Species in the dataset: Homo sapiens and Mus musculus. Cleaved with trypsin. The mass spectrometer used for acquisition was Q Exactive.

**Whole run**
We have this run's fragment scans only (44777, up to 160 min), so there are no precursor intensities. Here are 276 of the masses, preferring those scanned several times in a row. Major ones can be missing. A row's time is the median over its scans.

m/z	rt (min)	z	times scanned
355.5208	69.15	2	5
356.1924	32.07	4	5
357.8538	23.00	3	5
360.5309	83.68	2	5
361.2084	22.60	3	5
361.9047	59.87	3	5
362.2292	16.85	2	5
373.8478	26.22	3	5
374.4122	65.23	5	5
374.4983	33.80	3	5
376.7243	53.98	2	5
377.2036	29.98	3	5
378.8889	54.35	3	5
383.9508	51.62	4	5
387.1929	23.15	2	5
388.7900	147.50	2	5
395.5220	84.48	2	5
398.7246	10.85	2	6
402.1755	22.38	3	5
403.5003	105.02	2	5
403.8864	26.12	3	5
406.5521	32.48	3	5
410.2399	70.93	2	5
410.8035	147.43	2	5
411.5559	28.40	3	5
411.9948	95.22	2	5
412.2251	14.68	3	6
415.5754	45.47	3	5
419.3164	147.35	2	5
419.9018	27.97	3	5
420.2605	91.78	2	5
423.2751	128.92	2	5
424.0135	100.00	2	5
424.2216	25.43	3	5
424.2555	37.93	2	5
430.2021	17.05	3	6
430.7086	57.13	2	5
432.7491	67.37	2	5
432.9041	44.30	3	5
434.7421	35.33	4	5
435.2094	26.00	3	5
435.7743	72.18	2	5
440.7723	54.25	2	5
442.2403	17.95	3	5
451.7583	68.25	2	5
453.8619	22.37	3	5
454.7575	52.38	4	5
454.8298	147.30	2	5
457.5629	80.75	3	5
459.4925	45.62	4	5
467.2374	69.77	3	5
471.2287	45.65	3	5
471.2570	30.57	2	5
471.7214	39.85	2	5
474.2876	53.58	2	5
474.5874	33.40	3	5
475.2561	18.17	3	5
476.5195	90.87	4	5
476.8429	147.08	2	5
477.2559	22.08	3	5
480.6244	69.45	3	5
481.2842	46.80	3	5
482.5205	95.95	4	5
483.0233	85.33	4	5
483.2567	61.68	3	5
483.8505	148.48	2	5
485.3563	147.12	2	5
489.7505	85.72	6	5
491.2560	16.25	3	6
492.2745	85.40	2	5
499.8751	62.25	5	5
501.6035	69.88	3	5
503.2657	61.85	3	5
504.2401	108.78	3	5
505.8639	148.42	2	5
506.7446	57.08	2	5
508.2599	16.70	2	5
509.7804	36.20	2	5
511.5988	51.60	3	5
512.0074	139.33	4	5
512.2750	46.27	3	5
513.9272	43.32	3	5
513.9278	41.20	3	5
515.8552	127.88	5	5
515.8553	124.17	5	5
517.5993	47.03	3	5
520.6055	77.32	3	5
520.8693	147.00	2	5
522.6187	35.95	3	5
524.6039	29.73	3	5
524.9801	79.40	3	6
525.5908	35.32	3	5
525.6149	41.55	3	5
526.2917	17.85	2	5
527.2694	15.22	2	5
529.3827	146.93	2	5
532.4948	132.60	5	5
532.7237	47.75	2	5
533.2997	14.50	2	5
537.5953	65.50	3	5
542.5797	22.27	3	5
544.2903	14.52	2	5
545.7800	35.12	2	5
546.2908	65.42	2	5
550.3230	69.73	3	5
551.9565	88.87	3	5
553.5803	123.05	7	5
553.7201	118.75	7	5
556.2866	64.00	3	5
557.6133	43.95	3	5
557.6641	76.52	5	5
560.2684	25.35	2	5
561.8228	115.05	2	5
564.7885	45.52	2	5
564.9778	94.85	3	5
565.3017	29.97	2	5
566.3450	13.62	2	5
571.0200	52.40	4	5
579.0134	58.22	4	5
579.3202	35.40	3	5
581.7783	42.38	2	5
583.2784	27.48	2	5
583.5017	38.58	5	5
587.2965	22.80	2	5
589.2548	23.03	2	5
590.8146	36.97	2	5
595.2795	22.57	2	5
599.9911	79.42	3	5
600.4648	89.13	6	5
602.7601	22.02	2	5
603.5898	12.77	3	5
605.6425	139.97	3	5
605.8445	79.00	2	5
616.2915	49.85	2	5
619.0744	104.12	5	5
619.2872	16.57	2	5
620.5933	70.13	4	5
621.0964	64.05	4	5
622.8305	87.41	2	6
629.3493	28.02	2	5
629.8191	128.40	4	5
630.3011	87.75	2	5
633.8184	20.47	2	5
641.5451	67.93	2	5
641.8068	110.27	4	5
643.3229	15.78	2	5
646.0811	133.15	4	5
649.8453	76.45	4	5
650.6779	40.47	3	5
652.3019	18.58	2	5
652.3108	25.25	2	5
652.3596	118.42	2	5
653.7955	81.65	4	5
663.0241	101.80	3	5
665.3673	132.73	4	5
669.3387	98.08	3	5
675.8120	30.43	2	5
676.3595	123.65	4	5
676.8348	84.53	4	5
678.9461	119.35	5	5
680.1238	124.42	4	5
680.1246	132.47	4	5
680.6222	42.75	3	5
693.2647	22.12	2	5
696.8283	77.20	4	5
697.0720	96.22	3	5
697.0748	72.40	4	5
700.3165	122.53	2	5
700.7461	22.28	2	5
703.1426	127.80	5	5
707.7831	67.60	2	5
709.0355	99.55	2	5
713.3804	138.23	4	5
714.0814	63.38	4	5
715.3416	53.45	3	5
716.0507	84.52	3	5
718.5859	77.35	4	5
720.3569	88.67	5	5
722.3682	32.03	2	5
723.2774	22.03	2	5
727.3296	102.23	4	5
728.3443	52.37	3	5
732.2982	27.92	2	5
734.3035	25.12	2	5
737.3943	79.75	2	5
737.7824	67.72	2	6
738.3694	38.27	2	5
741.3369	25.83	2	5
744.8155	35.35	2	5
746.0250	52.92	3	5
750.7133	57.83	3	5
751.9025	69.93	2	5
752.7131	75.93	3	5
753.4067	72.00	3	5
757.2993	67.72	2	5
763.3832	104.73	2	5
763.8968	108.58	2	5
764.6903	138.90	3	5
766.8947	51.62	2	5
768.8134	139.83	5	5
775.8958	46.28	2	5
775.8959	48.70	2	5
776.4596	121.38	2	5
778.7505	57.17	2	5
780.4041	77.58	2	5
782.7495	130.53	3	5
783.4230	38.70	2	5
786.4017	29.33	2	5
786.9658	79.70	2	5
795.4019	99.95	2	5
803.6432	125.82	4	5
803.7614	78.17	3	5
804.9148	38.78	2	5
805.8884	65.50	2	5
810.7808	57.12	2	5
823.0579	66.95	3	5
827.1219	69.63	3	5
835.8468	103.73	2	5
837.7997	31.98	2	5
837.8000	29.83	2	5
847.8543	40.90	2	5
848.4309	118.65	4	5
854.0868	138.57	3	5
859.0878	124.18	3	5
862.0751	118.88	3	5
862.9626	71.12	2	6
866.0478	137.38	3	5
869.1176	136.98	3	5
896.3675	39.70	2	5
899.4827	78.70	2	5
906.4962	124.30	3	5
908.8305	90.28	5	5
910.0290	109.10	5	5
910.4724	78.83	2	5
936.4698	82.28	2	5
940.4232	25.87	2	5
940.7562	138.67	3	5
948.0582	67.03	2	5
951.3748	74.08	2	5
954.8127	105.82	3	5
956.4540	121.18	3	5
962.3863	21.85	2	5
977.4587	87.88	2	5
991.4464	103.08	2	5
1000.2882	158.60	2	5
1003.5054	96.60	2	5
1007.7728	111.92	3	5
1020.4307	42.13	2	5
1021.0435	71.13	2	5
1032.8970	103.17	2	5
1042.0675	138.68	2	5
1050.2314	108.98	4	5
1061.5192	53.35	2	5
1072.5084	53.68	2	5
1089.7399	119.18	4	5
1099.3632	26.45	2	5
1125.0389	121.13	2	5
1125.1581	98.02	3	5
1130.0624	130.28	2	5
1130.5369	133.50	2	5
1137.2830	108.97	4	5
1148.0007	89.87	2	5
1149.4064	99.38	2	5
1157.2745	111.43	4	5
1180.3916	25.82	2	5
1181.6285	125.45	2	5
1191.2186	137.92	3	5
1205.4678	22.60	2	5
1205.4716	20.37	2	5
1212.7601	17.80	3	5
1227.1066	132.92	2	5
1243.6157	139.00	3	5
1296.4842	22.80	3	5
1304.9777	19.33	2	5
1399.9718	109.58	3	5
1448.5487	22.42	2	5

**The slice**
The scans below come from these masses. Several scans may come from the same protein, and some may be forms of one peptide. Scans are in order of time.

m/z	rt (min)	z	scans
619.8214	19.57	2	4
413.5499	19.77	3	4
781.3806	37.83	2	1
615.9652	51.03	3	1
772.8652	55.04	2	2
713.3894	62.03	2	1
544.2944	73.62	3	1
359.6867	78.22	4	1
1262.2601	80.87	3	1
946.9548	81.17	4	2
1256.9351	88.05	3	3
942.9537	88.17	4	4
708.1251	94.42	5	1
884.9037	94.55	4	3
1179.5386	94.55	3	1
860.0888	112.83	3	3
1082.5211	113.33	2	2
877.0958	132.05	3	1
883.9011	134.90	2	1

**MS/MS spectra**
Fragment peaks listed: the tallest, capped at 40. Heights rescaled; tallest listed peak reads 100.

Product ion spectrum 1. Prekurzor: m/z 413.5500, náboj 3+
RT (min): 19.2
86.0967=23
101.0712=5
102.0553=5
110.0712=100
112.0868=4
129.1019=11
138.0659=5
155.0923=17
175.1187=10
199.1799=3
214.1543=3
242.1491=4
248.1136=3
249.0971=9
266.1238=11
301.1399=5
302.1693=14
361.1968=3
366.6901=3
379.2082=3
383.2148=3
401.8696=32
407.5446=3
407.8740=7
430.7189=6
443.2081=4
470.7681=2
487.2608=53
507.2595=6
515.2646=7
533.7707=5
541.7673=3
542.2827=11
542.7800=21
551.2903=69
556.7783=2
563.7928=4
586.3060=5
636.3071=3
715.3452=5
Peak assignments: y1 +R = 175.1187 | y5^2+ = 302.1693 | y6^2+ +E = 366.6901 | y7^2+ +Q = 430.7189 | y8^2+ +L = 487.2608 | y9^2+ +Q = 551.2903 | b2 +HQ = 266.1238 | b3 +L = 379.2082 | b5 +QE = 636.3071 | y4-NH3 = 515.2646 | y5-NH3 = 586.3060 | y6-NH3 = 715.3452 | y9-H2O^2+ = 542.2827 | y9-NH3^2+ = 542.7800 | b2-H2O = 248.1136 | b2-NH3 = 249.0971 | b3-H2O = 361.1968 | precursor-H2O^3+ = 407.5446 | precursor-NH3^3+ = 407.8740 | int. QL-CO = 214.1543 | int. QL = 242.1491 | imm L/I = 86.0967 | imm Q = 101.0712 | imm E = 102.0553 | imm H = 110.0712 | imm R-NH3 = 112.0868
ID: HQLQEASRNR (prob. 99%)

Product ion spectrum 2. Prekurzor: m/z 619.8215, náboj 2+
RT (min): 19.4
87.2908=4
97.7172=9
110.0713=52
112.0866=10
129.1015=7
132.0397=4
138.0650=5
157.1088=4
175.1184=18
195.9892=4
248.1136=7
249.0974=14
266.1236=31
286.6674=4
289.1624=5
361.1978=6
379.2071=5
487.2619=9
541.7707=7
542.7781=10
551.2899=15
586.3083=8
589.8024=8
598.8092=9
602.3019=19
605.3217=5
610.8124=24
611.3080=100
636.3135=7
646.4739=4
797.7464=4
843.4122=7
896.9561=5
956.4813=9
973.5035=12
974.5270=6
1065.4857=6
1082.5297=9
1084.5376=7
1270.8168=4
The same neutral mass as scan 1, at another charge and at about the same time. The peaks in common include scan 1's b2, b3, b5, y1, y8^2+ and y9^2+.
Peak assignments: y1 +R = 175.1184 | y2 +N = 289.1624 | y8 = 973.5035 | y8^2+ = 487.2619 | y9^2+ +Q = 551.2899 | b2 +HQ = 266.1236 | b3 +L = 379.2071 | b5 +QE = 636.3135 | y1-H2O = 157.1088 | y5-NH3 = 586.3083 | y7-NH3 = 843.4122 | y8-NH3 = 956.4813 | y9-NH3 = 1084.5376 | y9-NH3^2+ = 542.7781 | b2-H2O = 248.1136 | b2-NH3 = 249.0974 | b3-H2O = 361.1978 | precursor-H2O^2+ = 610.8124 | precursor-NH3^2+ = 611.3080 | imm H = 110.0713 | imm R-NH3 = 112.0866
ID: HQLQEASRNR (prob. 99%)

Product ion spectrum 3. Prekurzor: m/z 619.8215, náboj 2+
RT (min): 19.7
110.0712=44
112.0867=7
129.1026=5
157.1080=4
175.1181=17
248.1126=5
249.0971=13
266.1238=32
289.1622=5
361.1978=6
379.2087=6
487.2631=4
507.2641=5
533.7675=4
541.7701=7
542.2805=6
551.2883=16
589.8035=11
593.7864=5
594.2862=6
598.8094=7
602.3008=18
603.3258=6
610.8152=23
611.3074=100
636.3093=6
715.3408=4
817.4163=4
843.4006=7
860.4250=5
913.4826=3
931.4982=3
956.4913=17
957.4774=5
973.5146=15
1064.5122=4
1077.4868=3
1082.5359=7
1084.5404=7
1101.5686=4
The same precursor as scan 2 and at about the same time. Shared peaks include scan 2's b2, b3, b5, y1, y2, y8, y8^2+ and y9^2+.
Peak assignments: y1 +R = 175.1181 | y2 +N = 289.1622 | y5 +ASR = 603.3258 | y7 +QE = 860.4250 | y8 +L = 973.5146 | y8^2+ = 487.2631 | y9 +Q = 1101.5686 | y9^2+ = 551.2883 | b2 +HQ = 266.1238 | b3 +L = 379.2087 | b4 +Q = 507.2641 | b5 +E = 636.3093 | b9 = 1064.5122 | y1-H2O = 157.1080 | y6-NH3 = 715.3408 | y7-NH3 = 843.4006 | y8-NH3 = 956.4913 | y9-NH3 = 1084.5404 | y9-H2O^2+ = 542.2805 | b2-H2O = 248.1126 | b2-NH3 = 249.0971 | b3-H2O = 361.1978 | precursor-H2O^2+ = 610.8152 | precursor-NH3^2+ = 611.3074 | imm H = 110.0712 | imm R-NH3 = 112.0867
ID: HQLQEASRNR (prob. 99%)

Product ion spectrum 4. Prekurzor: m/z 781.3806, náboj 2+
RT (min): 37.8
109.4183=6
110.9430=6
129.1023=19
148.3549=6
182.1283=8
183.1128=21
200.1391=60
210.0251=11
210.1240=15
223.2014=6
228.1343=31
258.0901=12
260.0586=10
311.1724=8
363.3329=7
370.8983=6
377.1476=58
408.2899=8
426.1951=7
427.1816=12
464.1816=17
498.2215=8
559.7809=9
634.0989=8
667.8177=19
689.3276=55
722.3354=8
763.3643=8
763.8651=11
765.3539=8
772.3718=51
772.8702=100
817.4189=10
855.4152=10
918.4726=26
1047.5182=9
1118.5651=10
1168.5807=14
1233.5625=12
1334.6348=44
Peak assignments: y3 +PC[+57.0215]T = 377.1476 | y4 +S = 464.1816 | y6 +PK = 689.3276 | y7 +K = 817.4189 | y8 +T = 918.4726 | y9 +E = 1047.5182 | y10 +A = 1118.5651 | y10^2+ = 559.7809 | y11 +D = 1233.5625 | y12 +T = 1334.6348 | y12^2+ = 667.8177 | b2 +QV = 228.1343 | b2-H2O = 210.1240 | b3-H2O = 311.1724 | b4-H2O = 426.1951 | b4-NH3 = 427.1816 | b5-NH3 = 498.2215 | b8-H2O = 855.4152 | b11-NH3 = 1168.5807 | a2 = 200.1391 | precursor-H2O^2+ = 772.3718 | precursor-NH3^2+ = 772.8702 | int. PC[+57.0215] = 258.0901
ID: QVTDAETKPKSPC[+57.0215]T (prob. 99%)

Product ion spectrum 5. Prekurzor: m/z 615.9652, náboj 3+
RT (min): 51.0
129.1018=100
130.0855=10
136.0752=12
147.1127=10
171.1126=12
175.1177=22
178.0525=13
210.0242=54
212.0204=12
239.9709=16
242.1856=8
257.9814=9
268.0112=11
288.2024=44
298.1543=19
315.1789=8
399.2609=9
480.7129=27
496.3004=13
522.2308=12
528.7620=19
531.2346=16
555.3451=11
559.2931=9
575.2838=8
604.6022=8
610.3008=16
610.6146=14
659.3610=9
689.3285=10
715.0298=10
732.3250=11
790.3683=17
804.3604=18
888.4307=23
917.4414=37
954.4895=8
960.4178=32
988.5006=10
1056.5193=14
Peak assignments: y1 +R = 175.1177 | y4 +HLA = 496.3004 | y5 +Y = 659.3610 | y7 +DN = 888.4307 | y9 +PA = 1056.5193 | y9^2+ = 528.7620 | b6 = 575.2838 | b8 +TN = 790.3683 | imm Y = 136.0752
ID: SGSKQSTNPADNYHLAR (prob. 90%)

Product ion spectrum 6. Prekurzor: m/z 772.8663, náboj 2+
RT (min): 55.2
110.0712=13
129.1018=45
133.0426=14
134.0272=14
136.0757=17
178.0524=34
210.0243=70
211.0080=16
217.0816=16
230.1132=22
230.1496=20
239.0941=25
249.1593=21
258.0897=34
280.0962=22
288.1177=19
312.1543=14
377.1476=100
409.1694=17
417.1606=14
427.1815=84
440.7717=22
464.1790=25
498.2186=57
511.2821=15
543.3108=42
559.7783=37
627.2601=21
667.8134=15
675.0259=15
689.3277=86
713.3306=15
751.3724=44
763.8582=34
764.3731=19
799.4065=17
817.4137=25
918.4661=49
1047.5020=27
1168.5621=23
Compared with scan 4, the neutral mass is about 17.03 Da lighter. Shared peaks include that scan's y3, y4, y6, y7, y8, y9, y10^2+ and y12^2+.
Peak assignments: y2 +C[+57.0215]T = 280.0962 | y3 +P = 377.1476 | y4 +S = 464.1790 | y6 +PK = 689.3277 | y7 +K = 817.4137 | y8 +T = 918.4661 | y9 +E = 1047.5020 | y10^2+ +A = 559.7783 | y12^2+ +TD = 667.8134 | b3 +[-17.0265]-QVT = 312.1543 | b4 +D = 427.1815 | b5 +A = 498.2186 | b6 +E = 627.2601 | b13^2+ = 713.3306 | y7-H2O = 799.4065 | b4-H2O = 409.1694 | precursor-H2O^2+ = 763.8582 | int. TD = 217.0816 | int. TK = 230.1496 | int. PC[+57.0215] = 258.0897 | int. TDA = 288.1177 | int. TDAE = 417.1606 | imm C(cam) = 133.0426
ID: [-17.0265]-QVTDAETKPKSPC[+57.0215]T (prob. 99%)

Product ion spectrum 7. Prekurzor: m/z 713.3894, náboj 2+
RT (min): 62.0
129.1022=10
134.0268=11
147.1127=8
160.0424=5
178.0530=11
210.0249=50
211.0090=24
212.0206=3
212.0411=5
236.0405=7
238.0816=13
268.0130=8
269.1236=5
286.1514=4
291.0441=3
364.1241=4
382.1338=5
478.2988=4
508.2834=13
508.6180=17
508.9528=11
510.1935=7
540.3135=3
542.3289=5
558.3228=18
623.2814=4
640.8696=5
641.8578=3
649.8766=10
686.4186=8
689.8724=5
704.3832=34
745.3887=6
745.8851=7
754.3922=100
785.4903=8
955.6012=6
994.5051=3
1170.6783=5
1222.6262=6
Peak assignments: none made
ID: no confident match

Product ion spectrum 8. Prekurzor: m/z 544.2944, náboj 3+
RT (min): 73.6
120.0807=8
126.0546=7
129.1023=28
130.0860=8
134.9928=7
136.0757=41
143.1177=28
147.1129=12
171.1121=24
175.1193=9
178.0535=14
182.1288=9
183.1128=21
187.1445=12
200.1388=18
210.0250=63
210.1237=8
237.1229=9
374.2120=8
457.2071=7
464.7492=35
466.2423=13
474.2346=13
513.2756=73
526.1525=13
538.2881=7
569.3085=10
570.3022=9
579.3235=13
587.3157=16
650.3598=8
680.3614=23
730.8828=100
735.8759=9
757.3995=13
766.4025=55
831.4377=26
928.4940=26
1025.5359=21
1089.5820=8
Peak assignments: y1 +R = 175.1193 | y4 +FSG = 466.2423 | y5 +L = 579.3235 | y6 +A = 650.3598 | y7^2+ +P = 374.2120 | y11 = 1089.5820 | y14^2+ +GGR = 680.3614 | y15^2+ +T = 730.8828 | y16^2+ +A = 766.4025 | b2 +VA = 171.1121 | y16-H2O^2+ = 757.3995 | a2 = 143.1177 | precursor-H2O^3+ = 538.2881 | imm F = 120.0807
ID: VATGGRPGTSPALFSGR (prob. 99%)

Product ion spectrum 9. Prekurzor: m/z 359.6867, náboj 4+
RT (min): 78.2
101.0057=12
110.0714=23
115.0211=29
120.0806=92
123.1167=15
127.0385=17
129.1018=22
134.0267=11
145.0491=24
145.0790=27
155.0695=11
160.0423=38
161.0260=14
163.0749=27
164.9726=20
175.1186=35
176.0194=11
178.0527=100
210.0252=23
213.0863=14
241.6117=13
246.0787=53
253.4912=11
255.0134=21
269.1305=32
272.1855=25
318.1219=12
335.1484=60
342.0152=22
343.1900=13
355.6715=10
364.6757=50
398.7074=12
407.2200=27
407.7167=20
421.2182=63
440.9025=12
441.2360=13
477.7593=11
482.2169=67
Peak assignments: y1 +R = 175.1186 | y2 +C[+57.0215] = 335.1484 | y3 +F = 482.2169 | y3^2+ = 241.6117 | b6^2+ = 364.6757 | b7^2+ +L = 421.2182 | b8^2+ +I = 477.7593 | y2-NH3 = 318.1219 | b6-H2O^2+ = 355.6715 | imm H = 110.0714 | imm F = 120.0806
ID: [+42.0106]-AKHHPDLIFC[+57.0215]R (prob. 70%) / AK[+42.0106]HHPDLIFC[+57.0215]R (prob. 5%)
The fragments leave the site open.

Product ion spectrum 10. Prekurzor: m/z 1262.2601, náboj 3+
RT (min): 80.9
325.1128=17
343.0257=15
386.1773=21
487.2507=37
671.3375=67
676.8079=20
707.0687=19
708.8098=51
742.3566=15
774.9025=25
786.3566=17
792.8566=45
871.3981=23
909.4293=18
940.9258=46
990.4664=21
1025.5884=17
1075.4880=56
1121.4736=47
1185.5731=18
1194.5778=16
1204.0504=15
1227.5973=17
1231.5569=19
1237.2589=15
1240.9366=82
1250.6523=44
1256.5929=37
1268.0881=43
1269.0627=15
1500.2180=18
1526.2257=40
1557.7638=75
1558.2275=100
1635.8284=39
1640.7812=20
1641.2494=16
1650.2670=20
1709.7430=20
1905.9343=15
Peak assignments: y5 = 487.2507 | y7 +PS = 671.3375 | y8 +D = 786.3566 | y13 = 1250.6523 | y17 = 1635.8284 | b3 +NRD = 386.1773 | b6 +RAE = 742.3566 | b7 +E = 871.3981 | b12^2+ = 708.8098 | b14^2+ +PA = 792.8566 | b18^2+ = 940.9258 | b21^2+ +PGD = 1075.4880 | b24^2+ +LGS = 1204.0504 | b25^2+ +Q = 1268.0881 | b30^2+ = 1500.2180 | b33-H2O^2+ = 1640.7812 | b33-NH3^2+ = 1641.2494 | precursor-CH4SO^3+ = 1240.9366 | precursor-NH3^3+ = 1256.5929
ID: NRDRAEEPM[+15.9949]ATEPAPAGAPGDLGSQPPAAKDPSPSVQG (prob. 90%)

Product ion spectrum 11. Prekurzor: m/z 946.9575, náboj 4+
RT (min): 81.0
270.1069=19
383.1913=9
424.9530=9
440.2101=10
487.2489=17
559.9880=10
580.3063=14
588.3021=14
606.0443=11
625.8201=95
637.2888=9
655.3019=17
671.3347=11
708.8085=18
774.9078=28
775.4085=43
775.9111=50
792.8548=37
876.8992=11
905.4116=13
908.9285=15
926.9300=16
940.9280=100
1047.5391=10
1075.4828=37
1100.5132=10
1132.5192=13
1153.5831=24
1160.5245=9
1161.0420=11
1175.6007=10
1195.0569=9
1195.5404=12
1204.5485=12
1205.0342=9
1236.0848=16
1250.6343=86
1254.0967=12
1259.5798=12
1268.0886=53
Same neutral mass as scan 10, at another charge and at about the same time. The peaks in common include scan 10's b12^2+, b14^2+, b18^2+, b21^2+, b25^2+, y5, y7 and y13.
Peak assignments: y5 = 487.2489 | y7 +PS = 671.3347 | y12 = 1153.5831 | y13 +P = 1250.6343 | y13^2+ = 625.8201 | b12^2+ = 708.8085 | b14^2+ +PA = 792.8548 | b16^2+ +PA = 876.8992 | b17^2+ +G = 905.4116 | b18^2+ +A = 940.9280 | b21^2+ +PGD = 1075.4828 | b23^2+ +LG = 1160.5245 | b25^2+ +SQ = 1268.0886 | b24-NH3^2+ = 1195.5404 | int. PGD = 270.1069 | int. PGDL = 383.1913 | int. PGDLG = 440.2101 | int. PPAAKD = 580.3063
ID: NRDRAEEPM[+15.9949]ATEPAPAGAPGDLGSQPPAAKDPSPSVQG (prob. 90%)

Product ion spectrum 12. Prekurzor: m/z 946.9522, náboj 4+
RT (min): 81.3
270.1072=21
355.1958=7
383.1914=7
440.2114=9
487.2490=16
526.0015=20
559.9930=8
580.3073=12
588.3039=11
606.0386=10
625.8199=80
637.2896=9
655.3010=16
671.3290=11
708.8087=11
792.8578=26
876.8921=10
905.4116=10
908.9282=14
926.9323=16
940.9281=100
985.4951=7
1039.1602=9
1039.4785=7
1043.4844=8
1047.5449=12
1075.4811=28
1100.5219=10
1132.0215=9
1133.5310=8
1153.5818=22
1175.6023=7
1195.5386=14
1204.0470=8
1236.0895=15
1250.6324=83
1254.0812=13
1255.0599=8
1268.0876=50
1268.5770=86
Same precursor as scan 11 and at about the same time. Recurring here: scan 11's b18^2+, b21^2+, b25^2+, y5, y7, y12, y13 and y13^2+.
Peak assignments: y5 = 487.2490 | y7 +PS = 671.3290 | y10 +AKD = 985.4951 | y12 +PA = 1153.5818 | y13 +P = 1250.6324 | y13^2+ = 625.8199 | b12^2+ = 708.8087 | b14^2+ +PA = 792.8578 | b16^2+ +PA = 876.8921 | b17^2+ +G = 905.4116 | b18^2+ +A = 940.9281 | b21^2+ +PGD = 1075.4811 | b22^2+ +L = 1132.0215 | b24^2+ +GS = 1204.0470 | b25^2+ +Q = 1268.0876 | b24-NH3^2+ = 1195.5386 | int. PGD = 270.1072 | int. PGDL = 383.1914 | int. PGDLG = 440.2114 | int. PPAAKD = 580.3073
ID: NRDRAEEPM[+15.9949]ATEPAPAGAPGDLGSQPPAAKDPSPSVQG (prob. 90%)

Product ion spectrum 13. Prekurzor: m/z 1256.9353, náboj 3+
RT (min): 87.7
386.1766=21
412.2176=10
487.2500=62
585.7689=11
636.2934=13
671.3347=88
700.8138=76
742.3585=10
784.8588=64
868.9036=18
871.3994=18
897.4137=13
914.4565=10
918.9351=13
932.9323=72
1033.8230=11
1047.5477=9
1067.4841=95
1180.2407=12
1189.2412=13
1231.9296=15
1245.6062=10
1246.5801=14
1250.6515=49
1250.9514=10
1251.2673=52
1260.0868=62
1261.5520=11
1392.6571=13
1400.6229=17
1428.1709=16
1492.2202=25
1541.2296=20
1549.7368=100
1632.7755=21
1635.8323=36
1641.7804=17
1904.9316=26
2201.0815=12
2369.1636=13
Against scan 10, the neutral mass is about 15.97 Da lighter. The peaks in common include scan 10's b3, b6, b7, y5, y7 and y17. Moved by the same mass, divided by the ion's charge: scan 10's b12^2+ to 700.8138, b14^2+ to 784.8588, b18^2+ to 932.9323, b21^2+ to 1067.4841, b25^2+ to 1260.0868.
Peak assignments: y5 = 487.2500 | y7 +PS = 671.3347 | y9 +KD = 914.4565 | y17 = 1635.8323 | y20 +PGD = 1904.9316 | y24 = 2201.0815 | y26 +PA = 2369.1636 | b3 +NRD = 386.1766 | b6 +RAE = 742.3585 | b7 +E = 871.3994 | b10^2+ +PMA = 585.7689 | b11^2+ +T = 636.2934 | b12 +E = 1400.6229 | b12^2+ = 700.8138 | b14^2+ +PA = 784.8588 | b16^2+ +PA = 868.9036 | b17^2+ +G = 897.4137 | b18^2+ +A = 932.9323 | b21^2+ +PGD = 1067.4841 | b25^2+ = 1260.0868 | b28^2+ +PPA = 1392.6571 | b29^2+ +A = 1428.1709 | b30^2+ +K = 1492.2202 | b31^2+ +D = 1549.7368 | b33^2+ +PS = 1641.7804 | b31-NH3^2+ = 1541.2296 | b33-H2O^2+ = 1632.7755 | precursor-NH3^3+ = 1251.2673 | int. AKDP = 412.2176
ID: NRDRAEEPMATEPAPAGAPGDLGSQPPAAKDPSPSVQG (prob. 90%)

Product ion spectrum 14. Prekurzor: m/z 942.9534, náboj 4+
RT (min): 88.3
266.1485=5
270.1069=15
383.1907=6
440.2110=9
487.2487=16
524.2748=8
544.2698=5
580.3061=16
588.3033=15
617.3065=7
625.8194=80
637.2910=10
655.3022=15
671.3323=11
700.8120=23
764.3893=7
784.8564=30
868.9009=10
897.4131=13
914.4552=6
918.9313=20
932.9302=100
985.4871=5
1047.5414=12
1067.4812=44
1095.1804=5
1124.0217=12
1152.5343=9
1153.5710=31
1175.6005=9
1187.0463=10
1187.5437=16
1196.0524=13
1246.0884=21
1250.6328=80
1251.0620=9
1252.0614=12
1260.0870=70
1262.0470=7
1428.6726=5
Same neutral mass as scan 13, at another charge. The peaks in common include scan 13's b16^2+, b17^2+, b18^2+, b21^2+, b25^2+, y5, y7 and y9.
Peak assignments: y5 = 487.2487 | y7 +PS = 671.3323 | y9 +KD = 914.4552 | y10 +A = 985.4871 | y12 +PA = 1153.5710 | y13 +P = 1250.6328 | y13^2+ = 625.8194 | b12^2+ = 700.8120 | b14^2+ +PA = 784.8564 | b16^2+ +PA = 868.9009 | b17^2+ +G = 897.4131 | b18^2+ +A = 932.9302 | b21^2+ +PGD = 1067.4812 | b22^2+ +L = 1124.0217 | b23^2+ +G = 1152.5343 | b24^2+ +S = 1196.0524 | b25^2+ +Q = 1260.0870 | y13-NH3^2+ = 617.3065 | b24-H2O^2+ = 1187.0463 | b24-NH3^2+ = 1187.5437 | b25-H2O^2+ = 1251.0620 | int. PAP = 266.1485 | int. PGD = 270.1069 | int. PGDL = 383.1907 | int. PGDLG = 440.2110 | int. PPAAKD = 580.3061
ID: NRDRAEEPMATEPAPAGAPGDLGSQPPAAKDPSPSVQG (prob. 90%)

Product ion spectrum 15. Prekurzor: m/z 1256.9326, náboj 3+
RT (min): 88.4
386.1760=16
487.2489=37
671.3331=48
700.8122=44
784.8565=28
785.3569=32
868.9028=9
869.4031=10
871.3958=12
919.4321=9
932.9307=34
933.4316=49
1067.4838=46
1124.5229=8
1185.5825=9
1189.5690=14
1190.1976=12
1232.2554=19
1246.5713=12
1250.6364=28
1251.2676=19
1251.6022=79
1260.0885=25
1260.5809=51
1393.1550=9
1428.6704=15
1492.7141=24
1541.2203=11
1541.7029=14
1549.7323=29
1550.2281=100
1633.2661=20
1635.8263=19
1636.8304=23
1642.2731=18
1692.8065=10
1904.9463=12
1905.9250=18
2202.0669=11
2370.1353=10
The same precursor as scan 13. Recurring here: that scan's b18^2+, b21^2+, b25^2+, b31^2+, y5, y7, y17 and y20.
Peak assignments: y5 = 487.2489 | y7 +PS = 671.3331 | y13 = 1250.6364 | y17 = 1635.8263 | y20 +PGD = 1904.9463 | b3 +NRD = 386.1760 | b7 = 871.3958 | b12^2+ = 700.8122 | b14^2+ +PA = 784.8565 | b16^2+ +PA = 868.9028 | b18^2+ +GA = 932.9307 | b21^2+ +PGD = 1067.4838 | b25^2+ = 1260.0885 | b31^2+ = 1549.7323 | b31-NH3^2+ = 1541.2203 | b33-NH3^2+ = 1633.2661 | precursor-NH3^3+ = 1251.2676 | b14^2+ iso1 = 785.3569 | b16^2+ iso1 = 869.4031 | b18^2+ iso1 = 933.4316 | precursor-NH3^3+ iso1 = 1251.6022 | b25^2+ iso1 = 1260.5809 | b31^2+ iso1 = 1550.2281 | y17 iso1 = 1636.8304
ID: NRDRAEEPMATEPAPAGAPGDLGSQPPAAKDPSPSVQG (prob. 90%)

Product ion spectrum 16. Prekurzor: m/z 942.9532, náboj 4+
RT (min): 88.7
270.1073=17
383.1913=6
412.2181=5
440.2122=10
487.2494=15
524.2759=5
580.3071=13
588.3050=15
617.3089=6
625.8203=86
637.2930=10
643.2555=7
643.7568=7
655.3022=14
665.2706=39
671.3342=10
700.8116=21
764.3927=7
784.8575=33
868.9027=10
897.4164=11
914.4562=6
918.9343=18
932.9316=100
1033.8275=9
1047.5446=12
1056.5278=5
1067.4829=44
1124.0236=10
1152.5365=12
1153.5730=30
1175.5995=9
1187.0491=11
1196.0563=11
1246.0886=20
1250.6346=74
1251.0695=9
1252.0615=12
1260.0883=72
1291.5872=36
Same neutral mass as scan 13, in a different charge state. Shared peaks include that scan's b16^2+, b17^2+, b18^2+, b21^2+, b25^2+, y5, y7 and y9.
Peak assignments: y5 = 487.2494 | y7 +PS = 671.3342 | y9 +KD = 914.4562 | y11 +AA = 1056.5278 | y12 +P = 1153.5730 | y13 +P = 1250.6346 | y13^2+ = 625.8203 | b12^2+ = 700.8116 | b14^2+ +PA = 784.8575 | b16^2+ +PA = 868.9027 | b17^2+ +G = 897.4164 | b18^2+ +A = 932.9316 | b21^2+ +PGD = 1067.4829 | b22^2+ +L = 1124.0236 | b23^2+ +G = 1152.5365 | b24^2+ +S = 1196.0563 | b25^2+ +Q = 1260.0883 | y13-NH3^2+ = 617.3089 | b24-H2O^2+ = 1187.0491 | b25-H2O^2+ = 1251.0695 | int. PGD = 270.1073 | int. PGDL = 383.1913 | int. AKDP = 412.2181 | int. PGDLG = 440.2122 | int. PPAAKD = 580.3071
ID: NRDRAEEPMATEPAPAGAPGDLGSQPPAAKDPSPSVQG (prob. 90%)

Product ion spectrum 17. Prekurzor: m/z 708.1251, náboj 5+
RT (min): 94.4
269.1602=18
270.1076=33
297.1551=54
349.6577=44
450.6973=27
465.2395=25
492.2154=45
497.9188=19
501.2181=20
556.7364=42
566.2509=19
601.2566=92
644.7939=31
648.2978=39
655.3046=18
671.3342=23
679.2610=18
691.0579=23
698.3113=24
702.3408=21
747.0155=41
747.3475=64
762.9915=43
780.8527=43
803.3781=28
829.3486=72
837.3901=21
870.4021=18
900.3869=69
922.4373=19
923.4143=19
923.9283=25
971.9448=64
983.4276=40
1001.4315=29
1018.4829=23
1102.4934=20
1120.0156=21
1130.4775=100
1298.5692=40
Peak assignments: y7 = 671.3342 | y13^2+ = 644.7939 | y16^2+ +GSQ = 780.8527 | y17^2+ +L = 837.3901 | y19^2+ +GD = 923.4143 | y20^2+ +P = 971.9448 | y24^2+ = 1120.0156 | b5 = 601.2566 | b6 +P = 698.3113 | b6^2+ = 349.6577 | b7 +M = 829.3486 | b8 +A = 900.3869 | b8^2+ = 450.6973 | b9 +T = 1001.4315 | b9^2+ = 501.2181 | b10 +E = 1130.4775 | b12 +PA = 1298.5692 | b9-H2O = 983.4276 | b9-H2O^2+ = 492.2154 | b10-H2O^2+ = 556.7364 | int. PGD = 270.1076 | int. APAG = 297.1551
ID: DRAEEPMATEPAPAGAPGDLGSQPPAAKDPSPSVQG with a calcium ion in place of two protons (+37.947 Da); the site is not settled (prob. 40%)

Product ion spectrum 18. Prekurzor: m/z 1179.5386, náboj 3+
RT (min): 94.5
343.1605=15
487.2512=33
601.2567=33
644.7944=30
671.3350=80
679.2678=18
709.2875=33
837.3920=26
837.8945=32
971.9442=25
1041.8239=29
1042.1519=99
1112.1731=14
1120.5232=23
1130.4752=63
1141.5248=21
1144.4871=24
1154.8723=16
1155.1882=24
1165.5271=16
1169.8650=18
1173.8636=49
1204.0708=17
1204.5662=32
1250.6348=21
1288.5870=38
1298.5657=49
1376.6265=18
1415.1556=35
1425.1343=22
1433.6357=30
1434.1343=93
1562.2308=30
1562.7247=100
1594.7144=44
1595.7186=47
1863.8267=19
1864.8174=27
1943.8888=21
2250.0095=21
Peak assignments: y5 = 487.2512 | y7 +PS = 671.3350 | y13 = 1288.5870 | y13^2+ = 644.7944 | y17^2+ = 837.3920 | y20^2+ +PGD = 971.9442 | y26^2+ = 1204.0708 | b5 = 601.2567 | b10 = 1130.4752 | b12 +PA = 1298.5657 | b16 = 1594.7144 | b19 +PGD = 1863.8267 | b29^2+ = 1433.6357 | b29-NH3^2+ = 1425.1343 | precursor-NH3^3+ = 1173.8636 | int. GDLG = 343.1605 | y17^2+ iso1 = 837.8945 | y26^2+ iso1 = 1204.5662 | b29^2+ iso1 = 1434.1343 | b16 iso1 = 1595.7186 | b19 iso1 = 1864.8174
ID: DRAEEPMATEPAPAGAPGDLGSQPPAAKDPSPSVQG plus a potassium ion in place of a proton (+37.956 Da), site not determined (prob. 40%)

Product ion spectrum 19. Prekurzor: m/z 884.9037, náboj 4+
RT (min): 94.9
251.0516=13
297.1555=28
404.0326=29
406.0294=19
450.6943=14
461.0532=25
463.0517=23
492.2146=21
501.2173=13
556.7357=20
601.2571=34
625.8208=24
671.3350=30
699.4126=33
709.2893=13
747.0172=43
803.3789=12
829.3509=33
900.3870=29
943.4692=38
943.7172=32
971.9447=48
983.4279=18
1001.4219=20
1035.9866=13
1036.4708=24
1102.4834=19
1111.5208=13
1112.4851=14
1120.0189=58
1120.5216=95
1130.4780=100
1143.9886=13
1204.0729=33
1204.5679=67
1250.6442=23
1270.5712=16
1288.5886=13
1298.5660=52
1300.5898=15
Peak assignments: none made
ID: none found

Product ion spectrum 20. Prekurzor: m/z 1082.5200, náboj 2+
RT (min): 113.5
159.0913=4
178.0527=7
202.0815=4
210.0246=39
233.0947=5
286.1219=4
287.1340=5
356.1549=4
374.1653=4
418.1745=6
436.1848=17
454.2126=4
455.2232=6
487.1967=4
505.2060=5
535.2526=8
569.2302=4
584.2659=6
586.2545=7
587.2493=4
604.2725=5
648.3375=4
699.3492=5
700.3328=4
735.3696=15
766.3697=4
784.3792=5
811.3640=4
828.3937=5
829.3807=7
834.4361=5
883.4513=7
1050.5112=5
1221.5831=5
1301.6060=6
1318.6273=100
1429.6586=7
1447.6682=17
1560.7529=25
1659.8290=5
Peak assignments: y3 +C[+57.0215]EK = 436.1848 | y4 +V = 535.2526 | y5 +L = 648.3375 | y6 +S = 735.3696 | y7 +V = 834.4361 | y9 +SE = 1050.5112 | y11 +GN = 1221.5831 | y12 +P = 1318.6273 | y13 +E = 1447.6682 | y14 +L = 1560.7529 | y15 +V = 1659.8290 | b2 +MT = 233.0947 | b4 +AN = 418.1745 | b5 +S = 505.2060 | b6 +V = 604.2725 | b14 = 1429.6586 | y12-NH3 = 1301.6060 | b3-H2O = 286.1219 | b5-H2O = 487.1967 | b6-NH3 = 587.2493 | b7-H2O = 699.3492 | b7-NH3 = 700.3328 | b8-H2O = 828.3937 | b8-NH3 = 829.3807 | int. NS = 202.0815 | int. TAN = 287.1340 | int. PGNS = 356.1549 | int. TANS = 374.1653 | int. PGNSEV = 584.2659
ID: MTANSVLEPGNSEVSLVC[+57.0215]EK (prob. 99%)

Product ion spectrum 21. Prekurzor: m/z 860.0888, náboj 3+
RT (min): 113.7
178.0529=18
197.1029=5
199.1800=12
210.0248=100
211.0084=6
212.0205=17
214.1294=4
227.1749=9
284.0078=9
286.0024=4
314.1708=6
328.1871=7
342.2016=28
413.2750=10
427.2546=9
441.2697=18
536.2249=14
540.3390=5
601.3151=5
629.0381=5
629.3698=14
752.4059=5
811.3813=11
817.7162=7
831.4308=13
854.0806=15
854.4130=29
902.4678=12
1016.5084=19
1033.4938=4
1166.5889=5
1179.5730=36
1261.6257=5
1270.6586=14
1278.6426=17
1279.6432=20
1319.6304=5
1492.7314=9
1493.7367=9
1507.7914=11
Peak assignments: y12 = 1319.6304 | b10 = 1016.5084 | y9-NH3 = 1033.4938 | b6-H2O^2+ = 314.1708 | precursor-NH3^3+ = 854.0806 | precursor-NH3^3+ iso1 = 854.4130
ID: NLGKMTANSVLEPGN[+0.9840]SEVSLVC[+57.0215]EK picked at isotope +1 (prob. 50%)

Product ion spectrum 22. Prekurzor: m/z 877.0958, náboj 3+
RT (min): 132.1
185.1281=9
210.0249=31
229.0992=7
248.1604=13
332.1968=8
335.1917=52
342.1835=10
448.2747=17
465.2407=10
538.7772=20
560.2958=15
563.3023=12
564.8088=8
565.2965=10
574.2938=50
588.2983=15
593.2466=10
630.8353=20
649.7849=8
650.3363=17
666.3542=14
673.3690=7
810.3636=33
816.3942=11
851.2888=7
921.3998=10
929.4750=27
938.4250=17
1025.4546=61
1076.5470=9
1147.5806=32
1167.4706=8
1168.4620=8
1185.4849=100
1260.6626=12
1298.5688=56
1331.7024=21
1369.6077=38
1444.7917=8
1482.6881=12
Peak assignments: y2 +TK = 248.1604 | y3 +S = 335.1917 | y4 +I = 448.2747 | y5 +D = 563.3023 | y6 +S = 650.3363 | y7 +C[+57.0215] = 810.3636 | y8 +Q = 938.4250 | y9 +S = 1025.4546 | y10 +C[+57.0215] = 1185.4849 | y10^2+ = 593.2466 | y11 +I = 1298.5688 | y11^2+ = 649.7849 | y12 +A = 1369.6077 | y13 +L = 1482.6881 | b5 = 588.2983 | b7 +PM = 816.3942 | b8 +L = 929.4750 | b8^2+ = 465.2407 | b9 +F = 1076.5470 | b9^2+ = 538.7772 | b10 +A = 1147.5806 | b10^2+ = 574.2938 | b11 +L = 1260.6626 | b11^2+ = 630.8353 | b12 +A = 1331.7024 | b12^2+ = 666.3542 | b13 +I = 1444.7917 | y8-NH3 = 921.3998 | y10-H2O = 1167.4706 | y10-NH3 = 1168.4620 | int. AL = 185.1281 | int. PM = 229.0992 | int. LFA = 332.1968 | int. PML = 342.1835 | int. PMLFAL = 673.3690
ID: TTKQEPMLFALAIC[+57.0215]SQC[+57.0215]SDISTK (prob. 99%)

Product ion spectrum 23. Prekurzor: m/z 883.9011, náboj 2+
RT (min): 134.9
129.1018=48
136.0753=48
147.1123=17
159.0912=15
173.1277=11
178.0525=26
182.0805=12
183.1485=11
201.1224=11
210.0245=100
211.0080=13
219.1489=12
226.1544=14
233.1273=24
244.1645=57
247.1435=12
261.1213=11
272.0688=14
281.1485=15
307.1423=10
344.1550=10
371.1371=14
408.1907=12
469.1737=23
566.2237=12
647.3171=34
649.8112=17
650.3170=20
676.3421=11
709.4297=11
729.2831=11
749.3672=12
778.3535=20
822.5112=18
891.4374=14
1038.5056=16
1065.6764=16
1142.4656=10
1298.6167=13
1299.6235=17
Peak assignments: y1 +K = 147.1123 | y2 +C[+57.0215] = 307.1423 | y5 +PDK = 647.3171 | y6 +M = 778.3535 | y7 +I = 891.4374 | y8 +F = 1038.5056 | y10 +PY = 1298.6167 | y10^2+ = 649.8112 | b4 = 469.1737 | b5 +P = 566.2237 | b6 +Y = 729.2831 | y1-H2O = 129.1018 | int. PYF = 408.1907 | int. PYFIMP = 749.3672 | imm Y = 136.0753 | y10^2+ iso1 = 650.3170 | y10 iso1 = 1299.6235
ID: C[+39.9949]PLDPYFIMPDKC[+57.0215]K (prob. 70%)

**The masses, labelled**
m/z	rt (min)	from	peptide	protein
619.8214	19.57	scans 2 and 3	HQLQEASRNR	CLUH
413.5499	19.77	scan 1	HQLQEASRNR	CLUH
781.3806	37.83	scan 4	QVTDAETKPKSPC[+57.0215]T	BUB3
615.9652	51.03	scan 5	SGSKQSTNPADNYHLAR	TAF8
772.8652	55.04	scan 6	[-17.0265]-QVTDAETKPKSPC[+57.0215]T	BUB3
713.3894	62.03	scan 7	unknown	-
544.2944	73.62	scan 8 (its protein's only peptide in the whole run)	VATGGRPGTSPALFSGR	CLPB (rests on one peptide)
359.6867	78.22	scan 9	[+42.0106]-AKHHPDLIFC[+57.0215]R (uncertain)	PHF5A, if the peptide is right
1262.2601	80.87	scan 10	NRDRAEEPM[+15.9949]ATEPAPAGAPGDLGSQPPAAKDPSPSVQG	CLUH
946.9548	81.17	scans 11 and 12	NRDRAEEPM[+15.9949]ATEPAPAGAPGDLGSQPPAAKDPSPSVQG	CLUH
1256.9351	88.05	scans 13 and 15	NRDRAEEPMATEPAPAGAPGDLGSQPPAAKDPSPSVQG	CLUH
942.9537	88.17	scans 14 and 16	NRDRAEEPMATEPAPAGAPGDLGSQPPAAKDPSPSVQG	CLUH
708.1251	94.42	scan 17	DRAEEPMATEPAPAGAPGDLGSQPPAAKDPSPSVQG and a calcium ion in place of two protons (+37.947 Da), position not fixed by the fragments (only a guess)	CLUH, if the peptide is right
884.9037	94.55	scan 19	unknown	-
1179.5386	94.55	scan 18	DRAEEPMATEPAPAGAPGDLGSQPPAAKDPSPSVQG with a potassium ion in place of a proton (+37.956 Da); the site is not settled (only a guess)	CLUH, if the peptide is right
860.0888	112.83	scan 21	NLGKMTANSVLEPGN[+0.9840]SEVSLVC[+57.0215]EK picked at isotope +1 (only a guess)	RO60, if the peptide is right
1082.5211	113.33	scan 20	MTANSVLEPGNSEVSLVC[+57.0215]EK	RO60
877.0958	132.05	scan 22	TTKQEPMLFALAIC[+57.0215]SQC[+57.0215]SDISTK	RO60
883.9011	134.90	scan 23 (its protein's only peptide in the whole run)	C[+39.9949]PLDPYFIMPDKC[+57.0215]K (uncertain)	MCM5, if the peptide is right (rests on one peptide)

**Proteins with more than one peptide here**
- Scans 1, 2, 3, 10, 11, 12, 13, 14, 15 and 16: 2 peptides of Clustered mitochondria protein homolog (CLUH, O75153, Homo sapiens). These scans cover residues 1264-1309 of its 1309 residues. Scans 17 and 18 may belong here too.
- Scans 20 and 22: 2 peptides of RNA-binding protein RO60 (RO60, P10155, Homo sapiens). These scans cover residues 86-108 and 288-307 of its 538 residues. Scan 21 may belong here too.